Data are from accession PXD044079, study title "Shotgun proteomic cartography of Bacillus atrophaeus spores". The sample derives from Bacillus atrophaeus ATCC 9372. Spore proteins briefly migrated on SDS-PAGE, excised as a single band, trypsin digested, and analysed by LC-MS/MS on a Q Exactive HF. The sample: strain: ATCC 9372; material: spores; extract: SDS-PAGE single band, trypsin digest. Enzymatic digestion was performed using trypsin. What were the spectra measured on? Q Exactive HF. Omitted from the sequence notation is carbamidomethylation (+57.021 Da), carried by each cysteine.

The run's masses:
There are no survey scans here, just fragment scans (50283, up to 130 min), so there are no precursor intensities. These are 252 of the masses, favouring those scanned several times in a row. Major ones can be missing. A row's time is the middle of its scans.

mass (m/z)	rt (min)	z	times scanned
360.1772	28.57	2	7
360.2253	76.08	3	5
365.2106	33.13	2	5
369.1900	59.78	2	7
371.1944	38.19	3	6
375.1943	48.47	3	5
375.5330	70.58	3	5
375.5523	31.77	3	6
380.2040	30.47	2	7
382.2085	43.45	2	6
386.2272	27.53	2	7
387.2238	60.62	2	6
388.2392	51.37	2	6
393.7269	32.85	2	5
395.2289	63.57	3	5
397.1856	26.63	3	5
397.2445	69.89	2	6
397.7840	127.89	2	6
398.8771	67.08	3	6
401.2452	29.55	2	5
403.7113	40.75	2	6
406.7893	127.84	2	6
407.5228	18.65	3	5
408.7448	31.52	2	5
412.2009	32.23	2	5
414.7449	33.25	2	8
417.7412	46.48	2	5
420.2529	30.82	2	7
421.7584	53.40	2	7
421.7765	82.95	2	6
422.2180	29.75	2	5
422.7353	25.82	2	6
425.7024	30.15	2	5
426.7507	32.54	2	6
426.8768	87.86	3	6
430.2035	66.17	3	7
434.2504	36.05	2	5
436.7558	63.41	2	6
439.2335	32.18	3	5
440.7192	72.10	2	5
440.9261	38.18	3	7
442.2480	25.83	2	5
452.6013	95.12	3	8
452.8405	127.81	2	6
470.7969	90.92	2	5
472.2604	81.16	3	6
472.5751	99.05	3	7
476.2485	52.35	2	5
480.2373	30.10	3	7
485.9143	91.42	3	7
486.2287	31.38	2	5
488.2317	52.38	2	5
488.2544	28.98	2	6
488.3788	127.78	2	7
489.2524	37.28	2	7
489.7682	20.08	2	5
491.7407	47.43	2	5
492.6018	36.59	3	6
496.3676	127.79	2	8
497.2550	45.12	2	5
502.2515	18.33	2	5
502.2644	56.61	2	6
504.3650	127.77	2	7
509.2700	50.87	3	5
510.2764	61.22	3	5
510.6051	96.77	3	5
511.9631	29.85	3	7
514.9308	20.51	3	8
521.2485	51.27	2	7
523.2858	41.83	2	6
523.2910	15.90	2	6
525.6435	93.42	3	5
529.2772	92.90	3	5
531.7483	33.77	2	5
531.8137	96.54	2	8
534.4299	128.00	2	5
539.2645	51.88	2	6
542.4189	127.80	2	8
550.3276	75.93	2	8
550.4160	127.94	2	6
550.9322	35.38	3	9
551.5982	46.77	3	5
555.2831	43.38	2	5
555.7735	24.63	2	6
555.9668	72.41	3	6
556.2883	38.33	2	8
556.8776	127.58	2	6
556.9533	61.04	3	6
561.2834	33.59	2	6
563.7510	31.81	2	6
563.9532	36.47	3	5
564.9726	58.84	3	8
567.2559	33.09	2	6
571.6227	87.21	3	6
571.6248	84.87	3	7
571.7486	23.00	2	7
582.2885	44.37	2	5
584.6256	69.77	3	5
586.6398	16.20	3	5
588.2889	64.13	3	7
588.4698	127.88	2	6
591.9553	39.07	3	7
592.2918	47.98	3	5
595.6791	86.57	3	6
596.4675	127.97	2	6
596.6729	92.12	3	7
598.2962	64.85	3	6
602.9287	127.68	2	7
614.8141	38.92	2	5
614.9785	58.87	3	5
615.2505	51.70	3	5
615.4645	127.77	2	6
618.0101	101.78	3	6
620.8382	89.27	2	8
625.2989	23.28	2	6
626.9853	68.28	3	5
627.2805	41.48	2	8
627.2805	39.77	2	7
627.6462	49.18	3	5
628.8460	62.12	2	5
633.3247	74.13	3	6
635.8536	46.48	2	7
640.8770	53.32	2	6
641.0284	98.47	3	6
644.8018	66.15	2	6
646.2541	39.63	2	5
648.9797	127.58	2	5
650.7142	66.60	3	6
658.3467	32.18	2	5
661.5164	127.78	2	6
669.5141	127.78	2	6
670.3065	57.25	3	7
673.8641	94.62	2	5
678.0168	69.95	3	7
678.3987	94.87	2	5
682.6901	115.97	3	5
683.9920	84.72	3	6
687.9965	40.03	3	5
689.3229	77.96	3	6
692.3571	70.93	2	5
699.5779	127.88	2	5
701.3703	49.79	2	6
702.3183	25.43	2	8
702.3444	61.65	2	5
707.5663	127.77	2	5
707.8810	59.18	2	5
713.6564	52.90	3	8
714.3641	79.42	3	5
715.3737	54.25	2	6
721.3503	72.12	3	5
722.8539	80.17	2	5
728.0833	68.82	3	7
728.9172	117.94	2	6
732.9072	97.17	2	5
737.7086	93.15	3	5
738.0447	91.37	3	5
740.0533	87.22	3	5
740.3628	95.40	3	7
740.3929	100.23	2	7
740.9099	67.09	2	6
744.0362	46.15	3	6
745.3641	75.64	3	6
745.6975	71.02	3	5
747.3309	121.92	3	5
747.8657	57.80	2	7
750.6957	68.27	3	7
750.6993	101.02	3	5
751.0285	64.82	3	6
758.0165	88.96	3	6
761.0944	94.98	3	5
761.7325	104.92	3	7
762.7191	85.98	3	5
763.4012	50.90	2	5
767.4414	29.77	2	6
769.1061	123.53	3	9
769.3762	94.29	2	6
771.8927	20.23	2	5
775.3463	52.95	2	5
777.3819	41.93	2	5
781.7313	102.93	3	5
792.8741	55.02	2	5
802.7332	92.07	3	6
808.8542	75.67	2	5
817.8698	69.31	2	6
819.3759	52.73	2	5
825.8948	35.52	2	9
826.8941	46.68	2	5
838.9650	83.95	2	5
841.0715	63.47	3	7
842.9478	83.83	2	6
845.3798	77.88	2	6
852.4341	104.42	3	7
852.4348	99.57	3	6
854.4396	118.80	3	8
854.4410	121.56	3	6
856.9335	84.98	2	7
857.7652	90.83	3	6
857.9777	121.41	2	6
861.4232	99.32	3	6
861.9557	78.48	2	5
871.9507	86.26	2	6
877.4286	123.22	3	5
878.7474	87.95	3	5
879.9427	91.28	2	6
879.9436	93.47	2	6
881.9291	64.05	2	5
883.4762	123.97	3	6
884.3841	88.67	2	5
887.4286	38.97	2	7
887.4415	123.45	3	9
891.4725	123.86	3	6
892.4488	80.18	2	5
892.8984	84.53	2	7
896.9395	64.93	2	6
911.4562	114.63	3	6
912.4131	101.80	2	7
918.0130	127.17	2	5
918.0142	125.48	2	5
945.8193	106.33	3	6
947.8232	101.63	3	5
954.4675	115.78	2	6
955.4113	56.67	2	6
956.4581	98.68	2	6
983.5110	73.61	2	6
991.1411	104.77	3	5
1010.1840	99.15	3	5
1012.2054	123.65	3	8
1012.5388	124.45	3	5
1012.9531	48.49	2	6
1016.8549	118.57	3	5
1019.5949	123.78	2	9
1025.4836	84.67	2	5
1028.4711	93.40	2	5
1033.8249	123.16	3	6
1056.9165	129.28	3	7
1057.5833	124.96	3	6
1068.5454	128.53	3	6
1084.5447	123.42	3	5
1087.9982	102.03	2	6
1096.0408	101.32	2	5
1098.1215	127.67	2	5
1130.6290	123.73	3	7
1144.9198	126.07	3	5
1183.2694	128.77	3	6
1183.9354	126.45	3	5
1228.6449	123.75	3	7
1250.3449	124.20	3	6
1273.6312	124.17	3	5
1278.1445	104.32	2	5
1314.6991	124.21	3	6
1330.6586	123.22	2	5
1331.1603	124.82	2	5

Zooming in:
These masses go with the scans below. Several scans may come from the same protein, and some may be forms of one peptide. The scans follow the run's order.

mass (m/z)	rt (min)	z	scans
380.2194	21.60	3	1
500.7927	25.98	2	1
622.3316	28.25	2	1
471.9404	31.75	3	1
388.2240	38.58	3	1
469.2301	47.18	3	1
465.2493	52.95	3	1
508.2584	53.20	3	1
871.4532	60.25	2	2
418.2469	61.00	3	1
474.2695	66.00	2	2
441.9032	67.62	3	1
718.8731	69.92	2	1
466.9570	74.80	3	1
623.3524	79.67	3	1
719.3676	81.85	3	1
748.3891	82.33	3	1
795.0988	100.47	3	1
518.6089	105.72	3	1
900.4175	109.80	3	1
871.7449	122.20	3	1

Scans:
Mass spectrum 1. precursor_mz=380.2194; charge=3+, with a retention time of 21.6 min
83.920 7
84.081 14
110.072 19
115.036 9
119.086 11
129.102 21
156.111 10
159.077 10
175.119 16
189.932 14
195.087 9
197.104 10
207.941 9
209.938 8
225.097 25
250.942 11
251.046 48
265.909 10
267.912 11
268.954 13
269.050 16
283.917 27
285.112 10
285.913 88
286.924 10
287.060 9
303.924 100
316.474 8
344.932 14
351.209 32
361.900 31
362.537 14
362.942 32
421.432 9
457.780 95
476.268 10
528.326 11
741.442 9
Putative peptide: SHGVNVTIRR [40%]; or another sequence or form [60%]
From: Probable dual-specificity RNA methyltransferase RlmN (rlmN, A0ABN3ZBD7), if the peptide is right
Explained peaks: 175.12 (y1); 457.78 (y8++); 351.21 (y9+++); 225.10 (b2); 528.33 (y4-NH3); 741.44 (y6-NH3); 197.10 (a2); 110.07 (immonium H)

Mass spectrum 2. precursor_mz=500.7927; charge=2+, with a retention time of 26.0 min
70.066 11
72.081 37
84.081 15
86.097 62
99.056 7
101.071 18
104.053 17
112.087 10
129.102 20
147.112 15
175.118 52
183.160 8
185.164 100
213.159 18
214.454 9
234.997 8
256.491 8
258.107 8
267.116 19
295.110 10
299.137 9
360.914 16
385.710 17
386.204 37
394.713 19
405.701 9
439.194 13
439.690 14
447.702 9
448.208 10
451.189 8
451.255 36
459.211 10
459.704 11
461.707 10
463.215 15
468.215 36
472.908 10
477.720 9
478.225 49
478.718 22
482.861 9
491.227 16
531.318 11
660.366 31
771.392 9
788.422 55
Putative peptide: VIQELKDR [99%]
From: UDP-N-acetylenolpyruvoylglucosamine reductase (murB, A0ABM5LWC3)
Explained peaks: 175.12 (y1); 531.32 (y4); 660.37 (y5); 788.42 (y6); 394.71 (y6++); 451.26 (y7++); 213.16 (b2); 771.39 (y6-NH3); 385.71 (y6-H2O++); 386.20 (y6-NH3++); 185.16 (a2); 258.11 (int(QE)); 72.08 (immonium V); 84.08 (immonium K-NH3); 86.10 (immonium L/I); 101.07 (immonium Q); 112.09 (immonium R-NH3)

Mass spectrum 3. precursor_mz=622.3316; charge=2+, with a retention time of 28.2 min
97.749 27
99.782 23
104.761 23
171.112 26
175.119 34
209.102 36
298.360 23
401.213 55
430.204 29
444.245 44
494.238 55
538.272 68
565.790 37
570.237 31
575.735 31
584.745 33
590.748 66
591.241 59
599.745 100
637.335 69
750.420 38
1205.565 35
Putative peptide: IGADHIVHPER [99%]
From: Potassium uptake protein (BATR1942_05020, A0ABM5LVR9)
Explained peaks: 175.12 (y1); 401.21 (y3); 538.27 (y4); 637.34 (y5); 750.42 (y6); 444.25 (y7++); 565.79 (y10++); 171.11 (b2); 494.24 (b5)

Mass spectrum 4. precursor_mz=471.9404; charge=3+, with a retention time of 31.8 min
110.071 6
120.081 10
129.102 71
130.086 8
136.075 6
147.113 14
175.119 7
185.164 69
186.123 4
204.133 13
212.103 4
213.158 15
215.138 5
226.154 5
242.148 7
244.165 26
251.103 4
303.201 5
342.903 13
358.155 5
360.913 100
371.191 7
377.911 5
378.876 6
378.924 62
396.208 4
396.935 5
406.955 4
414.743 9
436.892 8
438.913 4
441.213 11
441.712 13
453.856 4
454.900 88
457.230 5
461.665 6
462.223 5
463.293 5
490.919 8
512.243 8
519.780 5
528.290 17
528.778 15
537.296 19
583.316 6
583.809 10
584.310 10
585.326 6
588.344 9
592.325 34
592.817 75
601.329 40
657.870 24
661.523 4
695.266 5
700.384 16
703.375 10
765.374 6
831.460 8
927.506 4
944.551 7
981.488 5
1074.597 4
Relative to scan 2, this peptide measures about 413.23 Da heavier. Shared peaks include that scan's b2. Moved by the same mass, divided by the ion's charge: scan 2's y1 to 588.34 (y5 here), y4 to 944.55 (y8 here), y6++ to 601.33 (y10++ here), y7++ to 657.87 (y11++ here).
Putative peptide: VIQELKDREVGK [99%]
From: UDP-N-acetylenolpyruvoylglucosamine reductase (murB, A0ABM5LWC3)
Explained peaks: 147.11 (y1); 204.13 (y2); 303.20 (y3); 588.34 (y5); 703.38 (y6); 831.46 (y7); 944.55 (y8); 537.30 (y9++); 601.33 (y10++); 657.87 (y11++); 438.91 (y11+++); 213.16 (b2); 129.10 (y1-H2O); 130.09 (y1-NH3); 186.12 (y2-H2O); 528.29 (y9-H2O++); 528.78 (y9-NH3++); 592.33 (y10-H2O++); 592.82 (y10-NH3++); 185.16 (a2); 371.19 (int(IQE))

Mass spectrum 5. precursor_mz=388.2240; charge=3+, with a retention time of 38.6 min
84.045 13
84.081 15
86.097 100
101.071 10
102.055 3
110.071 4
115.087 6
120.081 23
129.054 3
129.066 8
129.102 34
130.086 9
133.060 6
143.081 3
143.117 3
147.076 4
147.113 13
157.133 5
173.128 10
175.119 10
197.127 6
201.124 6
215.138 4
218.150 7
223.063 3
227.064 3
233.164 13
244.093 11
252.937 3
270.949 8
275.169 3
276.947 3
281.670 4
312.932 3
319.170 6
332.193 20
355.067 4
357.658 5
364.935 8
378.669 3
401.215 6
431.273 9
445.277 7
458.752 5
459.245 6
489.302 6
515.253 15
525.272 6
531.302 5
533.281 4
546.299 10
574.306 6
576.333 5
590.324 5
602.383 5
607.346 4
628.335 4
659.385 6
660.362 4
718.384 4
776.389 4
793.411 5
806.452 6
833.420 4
Putative peptide: AGLKGYQIGGAK [99%]
From: UDP-N-acetylenolpyruvoylglucosamine reductase (murB, A0ABM5LWC3)
Explained peaks: 147.11 (y1); 218.15 (y2); 275.17 (y3); 332.19 (y4); 445.28 (y5); 793.41 (y8); 129.07 (b2); 590.32 (b6); 718.38 (b7); 129.10 (y1-H2O); 130.09 (y1-NH3); 201.12 (y2-NH3); 776.39 (y8-NH3); 101.07 (a2); 84.05 (immonium Q-NH3); 84.08 (immonium K-NH3); 86.10 (immonium L/I)

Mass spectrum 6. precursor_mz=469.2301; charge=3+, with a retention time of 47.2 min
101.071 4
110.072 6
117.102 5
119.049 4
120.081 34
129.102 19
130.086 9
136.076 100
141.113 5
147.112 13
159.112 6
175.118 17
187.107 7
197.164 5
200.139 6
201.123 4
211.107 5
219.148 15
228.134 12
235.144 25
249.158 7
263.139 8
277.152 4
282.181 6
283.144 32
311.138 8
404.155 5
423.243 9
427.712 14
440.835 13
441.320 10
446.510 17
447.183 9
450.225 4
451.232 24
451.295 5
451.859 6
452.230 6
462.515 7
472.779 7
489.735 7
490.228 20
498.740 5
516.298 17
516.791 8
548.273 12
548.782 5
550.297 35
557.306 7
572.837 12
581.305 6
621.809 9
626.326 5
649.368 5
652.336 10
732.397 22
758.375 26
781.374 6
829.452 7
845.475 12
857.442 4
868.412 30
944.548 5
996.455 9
Putative peptide: YFVQSEADRYK [99%]
From: acylphosphatase (BATR1942_01425, A0ABM5LTS9)
Explained peaks: 147.11 (y1); 581.31 (y4); 652.34 (y5); 781.37 (y6); 868.41 (y7); 996.46 (y8); 498.74 (y8++); 548.27 (y9++); 621.81 (y10++); 311.14 (b2); 129.10 (y1-H2O); 130.09 (y1-NH3); 489.74 (y8-H2O++); 490.23 (y8-NH3++); 283.14 (a2); 101.07 (immonium Q); 120.08 (immonium F); 136.08 (immonium Y)
Probable second peptide in the scan: LRSEASNVVFER [z=3] - 175.12 (y1); 550.30 (y4); 557.31 (b5); 649.37 (y5); 758.38 (b7); 857.44 (b8)

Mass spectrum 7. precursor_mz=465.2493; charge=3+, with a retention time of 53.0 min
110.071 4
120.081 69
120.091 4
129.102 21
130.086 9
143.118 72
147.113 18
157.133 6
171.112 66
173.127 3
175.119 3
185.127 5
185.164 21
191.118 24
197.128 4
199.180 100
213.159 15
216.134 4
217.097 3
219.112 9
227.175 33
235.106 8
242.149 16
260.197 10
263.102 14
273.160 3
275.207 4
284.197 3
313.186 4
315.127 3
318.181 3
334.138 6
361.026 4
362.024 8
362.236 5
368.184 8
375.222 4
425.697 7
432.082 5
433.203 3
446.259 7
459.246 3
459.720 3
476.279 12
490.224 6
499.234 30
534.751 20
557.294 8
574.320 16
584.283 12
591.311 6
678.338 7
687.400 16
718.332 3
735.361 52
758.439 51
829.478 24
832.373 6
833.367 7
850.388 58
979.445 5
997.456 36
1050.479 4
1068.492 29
Putative peptide: IIVAFDGSDNSKK [99%]
From: Stress response protein, UspA family (BATR1942_02470, A0ABM5LUC5)
Explained peaks: 147.11 (y1); 275.21 (y2); 362.24 (y3); 476.28 (y4); 591.31 (y5); 678.34 (y6); 735.36 (y7); 368.18 (y7++); 850.39 (y8); 425.70 (y8++); 997.46 (y9); 499.23 (y9++); 1068.49 (y10); 534.75 (y10++); 584.28 (y11++); 227.18 (b2); 129.10 (y1-H2O); 130.09 (y1-NH3); 718.33 (y7-NH3); 832.37 (y8-H2O); 833.37 (y8-NH3); 979.45 (y9-H2O); 490.22 (y9-H2O++); 1050.48 (y10-H2O); 199.18 (a2); 459.25 (precursor-H2O+++); 185.16 (int(IV-CO)); 191.12 (int(AF-CO)); 213.16 (int(IV)); 216.13 (int(SK)); 219.11 (int(AF)); 235.11 (int(FD-CO)); 263.10 (int(FD)); 284.20 (int(IVA)); 318.18 (int(VAF)); 334.14 (int(AFD)); 120.08 (immonium F)
Probable second peptide in the scan: VAALQADLK [z=2] - 171.11 (b2); 242.15 (b3); 260.20 (y2); 375.22 (y3); 446.26 (y4); 574.32 (y5); 687.40 (y6); 758.44 (y7); 829.48 (y8)

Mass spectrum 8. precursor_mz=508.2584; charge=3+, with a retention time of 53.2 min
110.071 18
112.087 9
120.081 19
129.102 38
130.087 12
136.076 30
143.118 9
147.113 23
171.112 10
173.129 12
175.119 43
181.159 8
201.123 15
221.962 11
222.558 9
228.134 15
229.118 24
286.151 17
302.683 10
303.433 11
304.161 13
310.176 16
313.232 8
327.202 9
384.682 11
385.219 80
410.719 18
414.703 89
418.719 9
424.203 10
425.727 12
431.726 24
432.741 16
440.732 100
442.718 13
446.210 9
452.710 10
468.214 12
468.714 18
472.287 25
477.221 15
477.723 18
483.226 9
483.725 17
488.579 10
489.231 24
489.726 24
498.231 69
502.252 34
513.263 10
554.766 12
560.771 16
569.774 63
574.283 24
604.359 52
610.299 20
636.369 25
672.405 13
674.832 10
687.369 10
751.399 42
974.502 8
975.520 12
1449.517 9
Putative peptide: unknown

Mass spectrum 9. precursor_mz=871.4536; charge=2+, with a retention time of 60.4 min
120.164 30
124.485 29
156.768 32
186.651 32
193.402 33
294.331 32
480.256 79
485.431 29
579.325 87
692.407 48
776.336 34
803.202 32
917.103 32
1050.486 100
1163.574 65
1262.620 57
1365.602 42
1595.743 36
Putative peptide: IASHAVIGDSTDESVLK [60%]; or another sequence or form [40%]
From: Potassium uptake protein (BATR1942_05020, A0ABM5LVR9), if the peptide is right
Explained peaks: 1050.49 (y10); 1163.57 (y11); 480.26 (b5); 579.33 (b6); 692.41 (b7)

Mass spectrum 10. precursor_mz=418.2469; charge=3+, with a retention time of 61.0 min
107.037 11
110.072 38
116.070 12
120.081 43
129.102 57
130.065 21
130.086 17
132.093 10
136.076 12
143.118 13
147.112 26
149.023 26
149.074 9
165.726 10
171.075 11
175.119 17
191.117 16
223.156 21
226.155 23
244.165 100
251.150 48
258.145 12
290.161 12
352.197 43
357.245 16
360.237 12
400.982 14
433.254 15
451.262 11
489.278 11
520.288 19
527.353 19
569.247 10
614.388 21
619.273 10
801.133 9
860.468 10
Putative peptide: HITVSTSGIIPK [99%]
From: Probable dual-specificity RNA methyltransferase RlmN (rlmN, A0ABN3ZBD7)
Explained peaks: 147.11 (y1); 244.17 (y2); 357.25 (y3); 527.35 (y5); 614.39 (y6); 251.15 (b2); 352.20 (b3); 451.26 (b4); 129.10 (y1-H2O); 130.09 (y1-NH3); 226.16 (y2-H2O); 433.25 (b4-H2O); 520.29 (b5-H2O); 223.16 (a2); 258.15 (int(SGI)); 110.07 (immonium H)

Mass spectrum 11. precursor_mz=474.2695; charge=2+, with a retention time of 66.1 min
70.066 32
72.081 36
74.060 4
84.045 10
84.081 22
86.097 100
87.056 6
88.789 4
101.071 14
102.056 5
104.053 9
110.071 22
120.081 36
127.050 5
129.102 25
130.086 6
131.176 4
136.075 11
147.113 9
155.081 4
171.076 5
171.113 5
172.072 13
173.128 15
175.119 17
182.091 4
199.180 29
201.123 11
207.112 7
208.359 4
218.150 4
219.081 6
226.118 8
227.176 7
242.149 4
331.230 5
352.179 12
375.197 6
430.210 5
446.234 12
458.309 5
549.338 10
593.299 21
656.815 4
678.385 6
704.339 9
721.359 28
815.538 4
Putative peptide: LLQFAAER [99%]
From: Endoribonuclease YbeY (ybeY, A0ABM5LZI7)
Explained peaks: 175.12 (y1); 375.20 (y3); 446.23 (y4); 593.30 (y5); 721.36 (y6); 227.18 (b2); 704.34 (y6-NH3); 352.18 (y6-H2O++); 199.18 (a2); 242.15 (int(LQ)); 84.05 (immonium E-H2O); 86.10 (immonium L/I); 101.07 (immonium Q); 102.06 (immonium E); 120.08 (immonium F)

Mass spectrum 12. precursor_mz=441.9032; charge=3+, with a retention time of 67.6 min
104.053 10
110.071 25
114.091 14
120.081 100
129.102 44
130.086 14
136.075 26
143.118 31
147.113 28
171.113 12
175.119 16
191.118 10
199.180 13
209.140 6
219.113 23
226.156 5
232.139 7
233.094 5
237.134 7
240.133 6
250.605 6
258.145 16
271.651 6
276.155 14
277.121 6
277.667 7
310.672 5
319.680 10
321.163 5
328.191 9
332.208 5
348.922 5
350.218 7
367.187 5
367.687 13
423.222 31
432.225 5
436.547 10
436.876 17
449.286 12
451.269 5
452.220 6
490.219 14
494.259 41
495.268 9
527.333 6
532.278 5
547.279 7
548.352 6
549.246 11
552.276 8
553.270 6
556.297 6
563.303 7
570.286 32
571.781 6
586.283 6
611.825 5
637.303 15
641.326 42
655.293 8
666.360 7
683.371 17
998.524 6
Putative peptide: TPKDQIFAFEK [99%]
From: Probable dual-specificity RNA methyltransferase RlmN (rlmN, A0ABN3ZBD7)
Explained peaks: 147.11 (y1); 276.16 (y2); 423.22 (y3); 494.26 (y4); 641.33 (y5); 563.30 (y9++); 611.83 (y10++); 570.29 (b5); 683.37 (b6); 129.10 (y1-H2O); 130.09 (y1-NH3); 258.15 (y2-H2O); 552.28 (b5-H2O); 171.11 (a2); 191.12 (int(FA-CO)); 219.11 (int(FA)); 226.16 (int(PK)); 120.08 (immonium F)

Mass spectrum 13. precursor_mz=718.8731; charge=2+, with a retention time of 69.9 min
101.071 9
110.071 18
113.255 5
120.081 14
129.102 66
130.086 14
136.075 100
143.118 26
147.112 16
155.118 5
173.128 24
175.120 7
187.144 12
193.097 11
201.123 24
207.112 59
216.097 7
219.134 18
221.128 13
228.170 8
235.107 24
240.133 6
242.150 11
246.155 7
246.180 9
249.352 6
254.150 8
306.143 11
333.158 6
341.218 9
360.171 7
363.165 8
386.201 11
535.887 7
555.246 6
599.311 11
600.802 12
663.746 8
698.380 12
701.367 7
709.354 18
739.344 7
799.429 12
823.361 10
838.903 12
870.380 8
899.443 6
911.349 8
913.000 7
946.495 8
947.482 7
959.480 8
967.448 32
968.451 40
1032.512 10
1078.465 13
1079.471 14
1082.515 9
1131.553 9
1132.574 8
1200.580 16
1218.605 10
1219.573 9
Putative peptide: VKQGEGVTFGGASLS [90%]
From: Phosphoribosylformylglycinamidine cyclo-ligase (purM, A0ABN3Z5W4)
Explained peaks: 219.13 (y2); 228.17 (b2); 599.31 (b6); 698.38 (b7); 799.43 (b8); 946.50 (b9); 1218.61 (b13); 201.12 (y2-H2O); 600.80 (b13-H2O++); 101.07 (immonium Q); 120.08 (immonium F)

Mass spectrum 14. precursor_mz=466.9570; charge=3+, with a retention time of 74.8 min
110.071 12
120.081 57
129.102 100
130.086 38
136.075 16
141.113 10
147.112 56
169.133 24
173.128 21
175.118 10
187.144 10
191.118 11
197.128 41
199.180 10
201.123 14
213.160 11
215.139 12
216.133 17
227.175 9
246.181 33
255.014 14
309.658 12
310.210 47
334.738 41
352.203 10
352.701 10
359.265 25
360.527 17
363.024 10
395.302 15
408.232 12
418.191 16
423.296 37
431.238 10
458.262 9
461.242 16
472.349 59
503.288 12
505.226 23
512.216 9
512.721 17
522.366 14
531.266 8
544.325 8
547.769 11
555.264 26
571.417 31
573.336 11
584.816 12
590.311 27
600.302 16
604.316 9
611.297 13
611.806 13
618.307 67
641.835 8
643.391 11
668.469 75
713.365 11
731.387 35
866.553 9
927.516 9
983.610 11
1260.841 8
Putative peptide: LSSKSDIPVLIVK [99%]
From: Stress response protein, UspA family (BATR1942_02470, A0ABM5LUC5)
Explained peaks: 147.11 (y1); 246.18 (y2); 359.27 (y3); 472.35 (y4); 571.42 (y5); 668.47 (y6); 334.74 (y6++); 983.61 (y9); 643.39 (y12++); 201.12 (b2); 618.31 (b6); 309.66 (b6++); 731.39 (b7); 927.52 (b9); 129.10 (y1-H2O); 130.09 (y1-NH3); 600.30 (b6-H2O); 173.13 (a2); 590.31 (a6); 169.13 (int(PV-CO)); 197.13 (int(PV)); 199.18 (int(LI-CO)); 213.16 (int(VL)); 216.13 (int(SK)); 227.18 (int(LI)); 310.21 (int(IPV)); 418.19 (int(SKSD)); 423.30 (int(IPVL)); 522.37 (int(PVLIV))

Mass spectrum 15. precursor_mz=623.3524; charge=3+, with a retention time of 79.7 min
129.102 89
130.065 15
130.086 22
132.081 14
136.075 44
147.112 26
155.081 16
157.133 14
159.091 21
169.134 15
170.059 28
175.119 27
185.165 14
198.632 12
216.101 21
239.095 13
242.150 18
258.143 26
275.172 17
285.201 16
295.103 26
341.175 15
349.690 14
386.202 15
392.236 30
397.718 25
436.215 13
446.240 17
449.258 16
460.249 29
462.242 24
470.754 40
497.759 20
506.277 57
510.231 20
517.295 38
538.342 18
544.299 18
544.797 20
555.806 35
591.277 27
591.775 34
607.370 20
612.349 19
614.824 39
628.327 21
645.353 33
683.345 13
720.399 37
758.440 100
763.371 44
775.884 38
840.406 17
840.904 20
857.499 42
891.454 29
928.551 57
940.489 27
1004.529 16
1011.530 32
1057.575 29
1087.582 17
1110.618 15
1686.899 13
Putative peptide: KRPGVCLEAVLQLEQK [99%]
From: UDP-N-acetylenolpyruvoylglucosamine reductase (murB, A0ABM5LWC3)
Explained peaks: 147.11 (y1); 275.17 (y2); 517.30 (y4); 645.35 (y5); 758.44 (y6); 857.50 (y7); 928.55 (y8); 1057.58 (y9); 285.20 (b2); 538.34 (b5); 349.69 (b6++); 940.49 (b8); 470.75 (b8++); 1011.53 (b9); 506.28 (b9++); 1110.62 (b10); 555.81 (b10++); 612.35 (b11++); 129.10 (y1-H2O); 130.09 (y1-NH3); 258.14 (y2-NH3); 386.20 (y3-H2O); 628.33 (y5-NH3); 341.18 (b6-NH3++); 397.72 (b7-NH3++); 462.24 (b8-NH3++); 497.76 (b9-NH3++); 155.08 (int(PG)); 242.15 (int(LQ))

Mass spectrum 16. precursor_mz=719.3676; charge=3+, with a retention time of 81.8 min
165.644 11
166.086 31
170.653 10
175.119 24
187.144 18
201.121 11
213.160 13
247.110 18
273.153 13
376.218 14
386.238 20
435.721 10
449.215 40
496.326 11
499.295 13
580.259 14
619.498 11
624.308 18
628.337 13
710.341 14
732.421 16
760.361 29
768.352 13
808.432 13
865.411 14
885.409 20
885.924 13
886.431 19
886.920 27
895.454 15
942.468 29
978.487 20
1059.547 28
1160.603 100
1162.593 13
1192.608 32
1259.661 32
Putative peptide: SGKIDGMAHVTGGGFIENLPR [99%]
From: Phosphoribosylformylglycinamidine cyclo-ligase (purM, A0ABN3Z5W4)
Explained peaks: 175.12 (y1); 499.30 (y4); 628.34 (y5); 1059.55 (y10); 1160.60 (y11); 1259.66 (y12); 885.92 (y17++); 942.47 (y18++); 273.15 (b3); 386.24 (b4); 760.36 (b8); 449.22 (b9++); 886.43 (b18++); 978.49 (b10-H2O); 201.12 (int(VT))

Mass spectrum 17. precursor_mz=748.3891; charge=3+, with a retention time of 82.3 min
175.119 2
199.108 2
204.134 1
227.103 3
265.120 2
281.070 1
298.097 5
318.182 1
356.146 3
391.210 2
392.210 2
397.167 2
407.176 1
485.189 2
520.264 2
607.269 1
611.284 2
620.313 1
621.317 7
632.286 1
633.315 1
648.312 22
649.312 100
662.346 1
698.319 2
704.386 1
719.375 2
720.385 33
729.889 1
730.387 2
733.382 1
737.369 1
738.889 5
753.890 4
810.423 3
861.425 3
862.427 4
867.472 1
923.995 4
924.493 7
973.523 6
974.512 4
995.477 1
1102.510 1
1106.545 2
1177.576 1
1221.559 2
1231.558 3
Putative peptide: CHVNLIPVNYVPERDYVR [90%]
From: Probable dual-specificity RNA methyltransferase RlmN (rlmN, A0ABN3ZBD7)
Explained peaks: 175.12 (y1); 753.89 (y12++); 810.42 (y13++); 924.00 (y15++); 973.52 (y16++); 298.10 (b2); 397.17 (b3); 737.37 (b6); 607.27 (b5-NH3); 719.38 (b6-H2O); 924.49 (y15++ 13C)

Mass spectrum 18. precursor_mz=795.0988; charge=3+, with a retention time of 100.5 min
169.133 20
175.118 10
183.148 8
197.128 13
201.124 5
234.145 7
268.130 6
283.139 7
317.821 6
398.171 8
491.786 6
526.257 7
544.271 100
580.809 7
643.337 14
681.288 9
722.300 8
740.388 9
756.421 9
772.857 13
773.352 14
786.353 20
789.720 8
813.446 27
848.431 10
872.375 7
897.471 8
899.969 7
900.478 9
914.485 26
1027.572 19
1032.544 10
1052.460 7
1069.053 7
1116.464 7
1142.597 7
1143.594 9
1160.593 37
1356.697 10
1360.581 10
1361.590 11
Putative peptide: KVVVDVNYDQPVITGLVPGQDK [90%]
From: Bacillopeptidase F (BATR1942_05445, A0ABM5LVV3)
Explained peaks: 544.27 (y5); 643.34 (y6); 756.42 (y7); 813.45 (y8); 914.49 (y9); 1027.57 (y10); 1032.54 (b9); 1160.59 (b10); 580.81 (b10++); 1356.70 (b12); 526.26 (y5-H2O); 897.47 (y9-NH3); 900.48 (b8-NH3); 1142.60 (b10-H2O); 169.13 (int(PV-CO)); 197.13 (int(PV)); 283.14 (int(PGQ)); 1143.59 (b10-H2O 13C)

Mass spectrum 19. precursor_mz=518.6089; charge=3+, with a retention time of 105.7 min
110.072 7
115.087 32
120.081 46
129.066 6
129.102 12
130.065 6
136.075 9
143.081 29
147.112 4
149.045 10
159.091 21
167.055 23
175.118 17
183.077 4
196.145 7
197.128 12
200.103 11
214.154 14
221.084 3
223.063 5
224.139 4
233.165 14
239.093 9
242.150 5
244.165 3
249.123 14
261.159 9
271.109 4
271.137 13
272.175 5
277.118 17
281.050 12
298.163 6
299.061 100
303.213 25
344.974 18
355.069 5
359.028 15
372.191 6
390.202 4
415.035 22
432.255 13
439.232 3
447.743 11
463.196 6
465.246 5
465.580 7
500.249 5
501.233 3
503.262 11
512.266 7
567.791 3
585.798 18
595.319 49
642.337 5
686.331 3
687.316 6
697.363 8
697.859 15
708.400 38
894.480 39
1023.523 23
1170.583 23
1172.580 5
Putative peptide: AAQIFEWLYEKR [99%]
From: Probable dual-specificity RNA methyltransferase RlmN (rlmN, A0ABN3ZBD7)
Explained peaks: 175.12 (y1); 303.21 (y2); 432.26 (y3); 595.32 (y4); 298.16 (y4++); 708.40 (y5); 894.48 (y6); 447.74 (y6++); 1023.52 (y7); 512.27 (y7++); 1170.58 (y8); 585.80 (y8++); 642.34 (y9++); 143.08 (b2); 271.14 (b3); 439.23 (y6-NH3++); 503.26 (y7-H2O++); 697.36 (y10-H2O++); 697.86 (y10-NH3++); 115.09 (a2); 200.10 (int(AQ)); 214.15 (int(QI-CO)); 233.17 (int(IF-CO)); 242.15 (int(QI)); 249.12 (int(FE-CO)); 261.16 (int(IF)); 277.12 (int(FE)); 372.19 (int(IFE-H2O)); 390.20 (int(IFE)); 463.20 (int(FEW)); 120.08 (immonium F); 136.08 (immonium Y); 159.09 (immonium W)

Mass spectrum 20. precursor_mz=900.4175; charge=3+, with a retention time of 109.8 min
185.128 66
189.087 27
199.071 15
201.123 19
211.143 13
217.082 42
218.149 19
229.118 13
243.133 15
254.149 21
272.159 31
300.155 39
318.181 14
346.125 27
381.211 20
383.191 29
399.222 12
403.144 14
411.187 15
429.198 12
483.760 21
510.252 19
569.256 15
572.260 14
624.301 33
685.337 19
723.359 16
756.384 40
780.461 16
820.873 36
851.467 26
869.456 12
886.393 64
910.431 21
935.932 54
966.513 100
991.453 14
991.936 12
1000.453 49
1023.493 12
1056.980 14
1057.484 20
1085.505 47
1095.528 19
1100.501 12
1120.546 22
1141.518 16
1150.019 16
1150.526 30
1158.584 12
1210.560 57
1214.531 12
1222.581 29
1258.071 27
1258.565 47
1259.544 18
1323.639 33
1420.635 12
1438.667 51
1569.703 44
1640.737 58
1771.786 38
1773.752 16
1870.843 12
Putative peptide: ALSEEGLEVMAMDIDEDKVNEYAK [99%]
From: Potassium uptake protein (BATR1942_05020, A0ABM5LVR9)
Explained peaks: 218.15 (y2); 381.21 (y3); 510.25 (y4); 624.30 (y5); 723.36 (y6); 851.47 (y7); 1095.53 (y9); 1210.56 (y10); 1323.64 (y11); 1438.67 (y12); 1569.70 (y13); 1640.74 (y14); 820.87 (y14++); 1771.79 (y15); 886.39 (y15++); 1870.84 (y16); 935.93 (y16++); 1000.45 (y17++); 1056.98 (y18++); 1085.51 (y19++); 1150.02 (y20++); 1214.53 (y21++); 1258.07 (y22++); 185.13 (b2); 272.16 (b3); 201.12 (y2-NH3); 1420.64 (y12-H2O); 991.45 (y17-H2O++); 991.94 (y17-NH3++); 1141.52 (y20-NH3++); 254.15 (b3-H2O); 383.19 (b4-H2O); 569.26 (b6-H2O); 189.09 (int(SE-CO)); 199.07 (int(SE-H2O)); 217.08 (int(SE)); 229.12 (int(EV)); 243.13 (int(LE)); 300.16 (int(EGL)); 346.13 (int(SEE)); 399.22 (int(GLEV)); 403.14 (int(SEEG)); 429.20 (int(EEGL)); 1057.48 (y18++ 13C); 1150.53 (y20++ 13C); 1258.57 (y22++ 13C)

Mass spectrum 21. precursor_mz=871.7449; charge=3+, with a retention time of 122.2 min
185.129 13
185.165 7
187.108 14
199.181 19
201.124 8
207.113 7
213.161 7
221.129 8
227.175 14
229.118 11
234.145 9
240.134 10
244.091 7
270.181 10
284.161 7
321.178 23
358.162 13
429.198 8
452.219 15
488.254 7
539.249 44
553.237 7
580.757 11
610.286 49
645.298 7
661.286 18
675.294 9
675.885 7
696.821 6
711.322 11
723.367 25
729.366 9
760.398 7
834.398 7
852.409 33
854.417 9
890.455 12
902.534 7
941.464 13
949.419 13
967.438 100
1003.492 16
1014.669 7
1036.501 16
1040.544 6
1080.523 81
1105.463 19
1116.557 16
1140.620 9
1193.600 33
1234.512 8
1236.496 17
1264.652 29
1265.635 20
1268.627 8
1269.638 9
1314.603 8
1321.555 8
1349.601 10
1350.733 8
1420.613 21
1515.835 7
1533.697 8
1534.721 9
Putative peptide: VSAGEDDTSKDMLALIDELASMSSK [99%]
From: Alkyl hydroperoxide reductase subunit F (BATR1942_18040, A0ABM5M334)
Explained peaks: 234.15 (y2); 321.18 (y3); 452.22 (y4); 539.25 (y5); 610.29 (y6); 723.37 (y7); 852.41 (y8); 967.44 (y9); 1080.52 (y10); 1193.60 (y11); 1264.65 (y12); 187.11 (b2); 1105.46 (b11); 553.24 (b11++); 1236.50 (b12); 1349.60 (b13); 675.29 (b13++); 1420.61 (b14); 1533.70 (b15); 834.40 (y8-H2O); 949.42 (y9-H2O); 240.13 (b3-H2O); 185.13 (int(LA)); 199.18 (int(LI-CO)); 201.12 (int(ID-CO)); 227.18 (int(LI)); 229.12 (int(ID)); 358.16 (int(IDE)); 429.20 (int(DELA)); 488.25 (int(KDML))

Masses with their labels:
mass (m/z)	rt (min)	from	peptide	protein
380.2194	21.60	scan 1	SHGVNVTIRR (only a guess)	rlmN, if the peptide is right
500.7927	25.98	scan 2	VIQELKDR	murB
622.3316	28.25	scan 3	IGADHIVHPER	Potassium uptake protein (A0ABM5LVR9)
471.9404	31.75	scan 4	VIQELKDREVGK	murB
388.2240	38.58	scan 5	AGLKGYQIGGAK	murB
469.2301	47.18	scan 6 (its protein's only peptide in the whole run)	YFVQSEADRYK	acylphosphatase (A0ABM5LTS9) (rests on one peptide)
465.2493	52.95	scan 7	IIVAFDGSDNSKK	Stress response protein, UspA family (A0ABM5LUC5)
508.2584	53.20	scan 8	unknown	-
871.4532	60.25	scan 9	IASHAVIGDSTDESVLK (uncertain)	Potassium uptake protein (A0ABM5LVR9), if the peptide is right
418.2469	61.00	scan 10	HITVSTSGIIPK	rlmN
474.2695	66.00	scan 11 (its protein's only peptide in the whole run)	LLQFAAER	ybeY (rests on one peptide)
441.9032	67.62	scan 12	TPKDQIFAFEK	rlmN
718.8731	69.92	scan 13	VKQGEGVTFGGASLS	purM
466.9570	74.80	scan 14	LSSKSDIPVLIVK	Stress response protein, UspA family (A0ABM5LUC5)
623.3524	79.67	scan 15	KRPGVCLEAVLQLEQK	murB
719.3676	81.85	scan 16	SGKIDGMAHVTGGGFIENLPR	purM
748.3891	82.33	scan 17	CHVNLIPVNYVPERDYVR	rlmN
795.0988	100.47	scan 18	KVVVDVNYDQPVITGLVPGQDK	Bacillopeptidase F (A0ABM5LVV3)
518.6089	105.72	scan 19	AAQIFEWLYEKR	rlmN
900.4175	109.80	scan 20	ALSEEGLEVMAMDIDEDKVNEYAK	Potassium uptake protein (A0ABM5LVR9)
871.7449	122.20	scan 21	VSAGEDDTSKDMLALIDELASMSSK	Alkyl hydroperoxide reductase subunit F (A0ABM5M334)

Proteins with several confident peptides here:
- Scans 2, 4, 5 and 15: 4 peptides of UDP-N-acetylenolpyruvoylglucosamine reductase (murB, A0ABM5LWC3). These scans cover residues 4-15, 181-196 and 242-253 of its 303 residues.
- Scans 3 and 20: 2 peptides of Potassium uptake protein (BATR1942_05020, A0ABM5LVR9). These scans cover residues 20-43 and 112-122 of its 221 residues. Scan 9 may belong here too.
- Scans 7 and 14: 2 peptides of Stress response protein, UspA family (BATR1942_02470, A0ABM5LUC5). These scans cover residues 7-19 and 154-166 of its 166 residues.
- Scans 10, 12, 17 and 19: 4 peptides of Probable dual-specificity RNA methyltransferase RlmN (rlmN, A0ABN3ZBD7). These scans cover residues 42-53, 204-215 and 299-327 of its 363 residues. Scan 1 may belong here too.
- Scans 13 and 16: 2 peptides of Phosphoribosylformylglycinamidine cyclo-ligase (purM, A0ABN3Z5W4). These scans cover residues 238-258 and 332-346 of its 346 residues.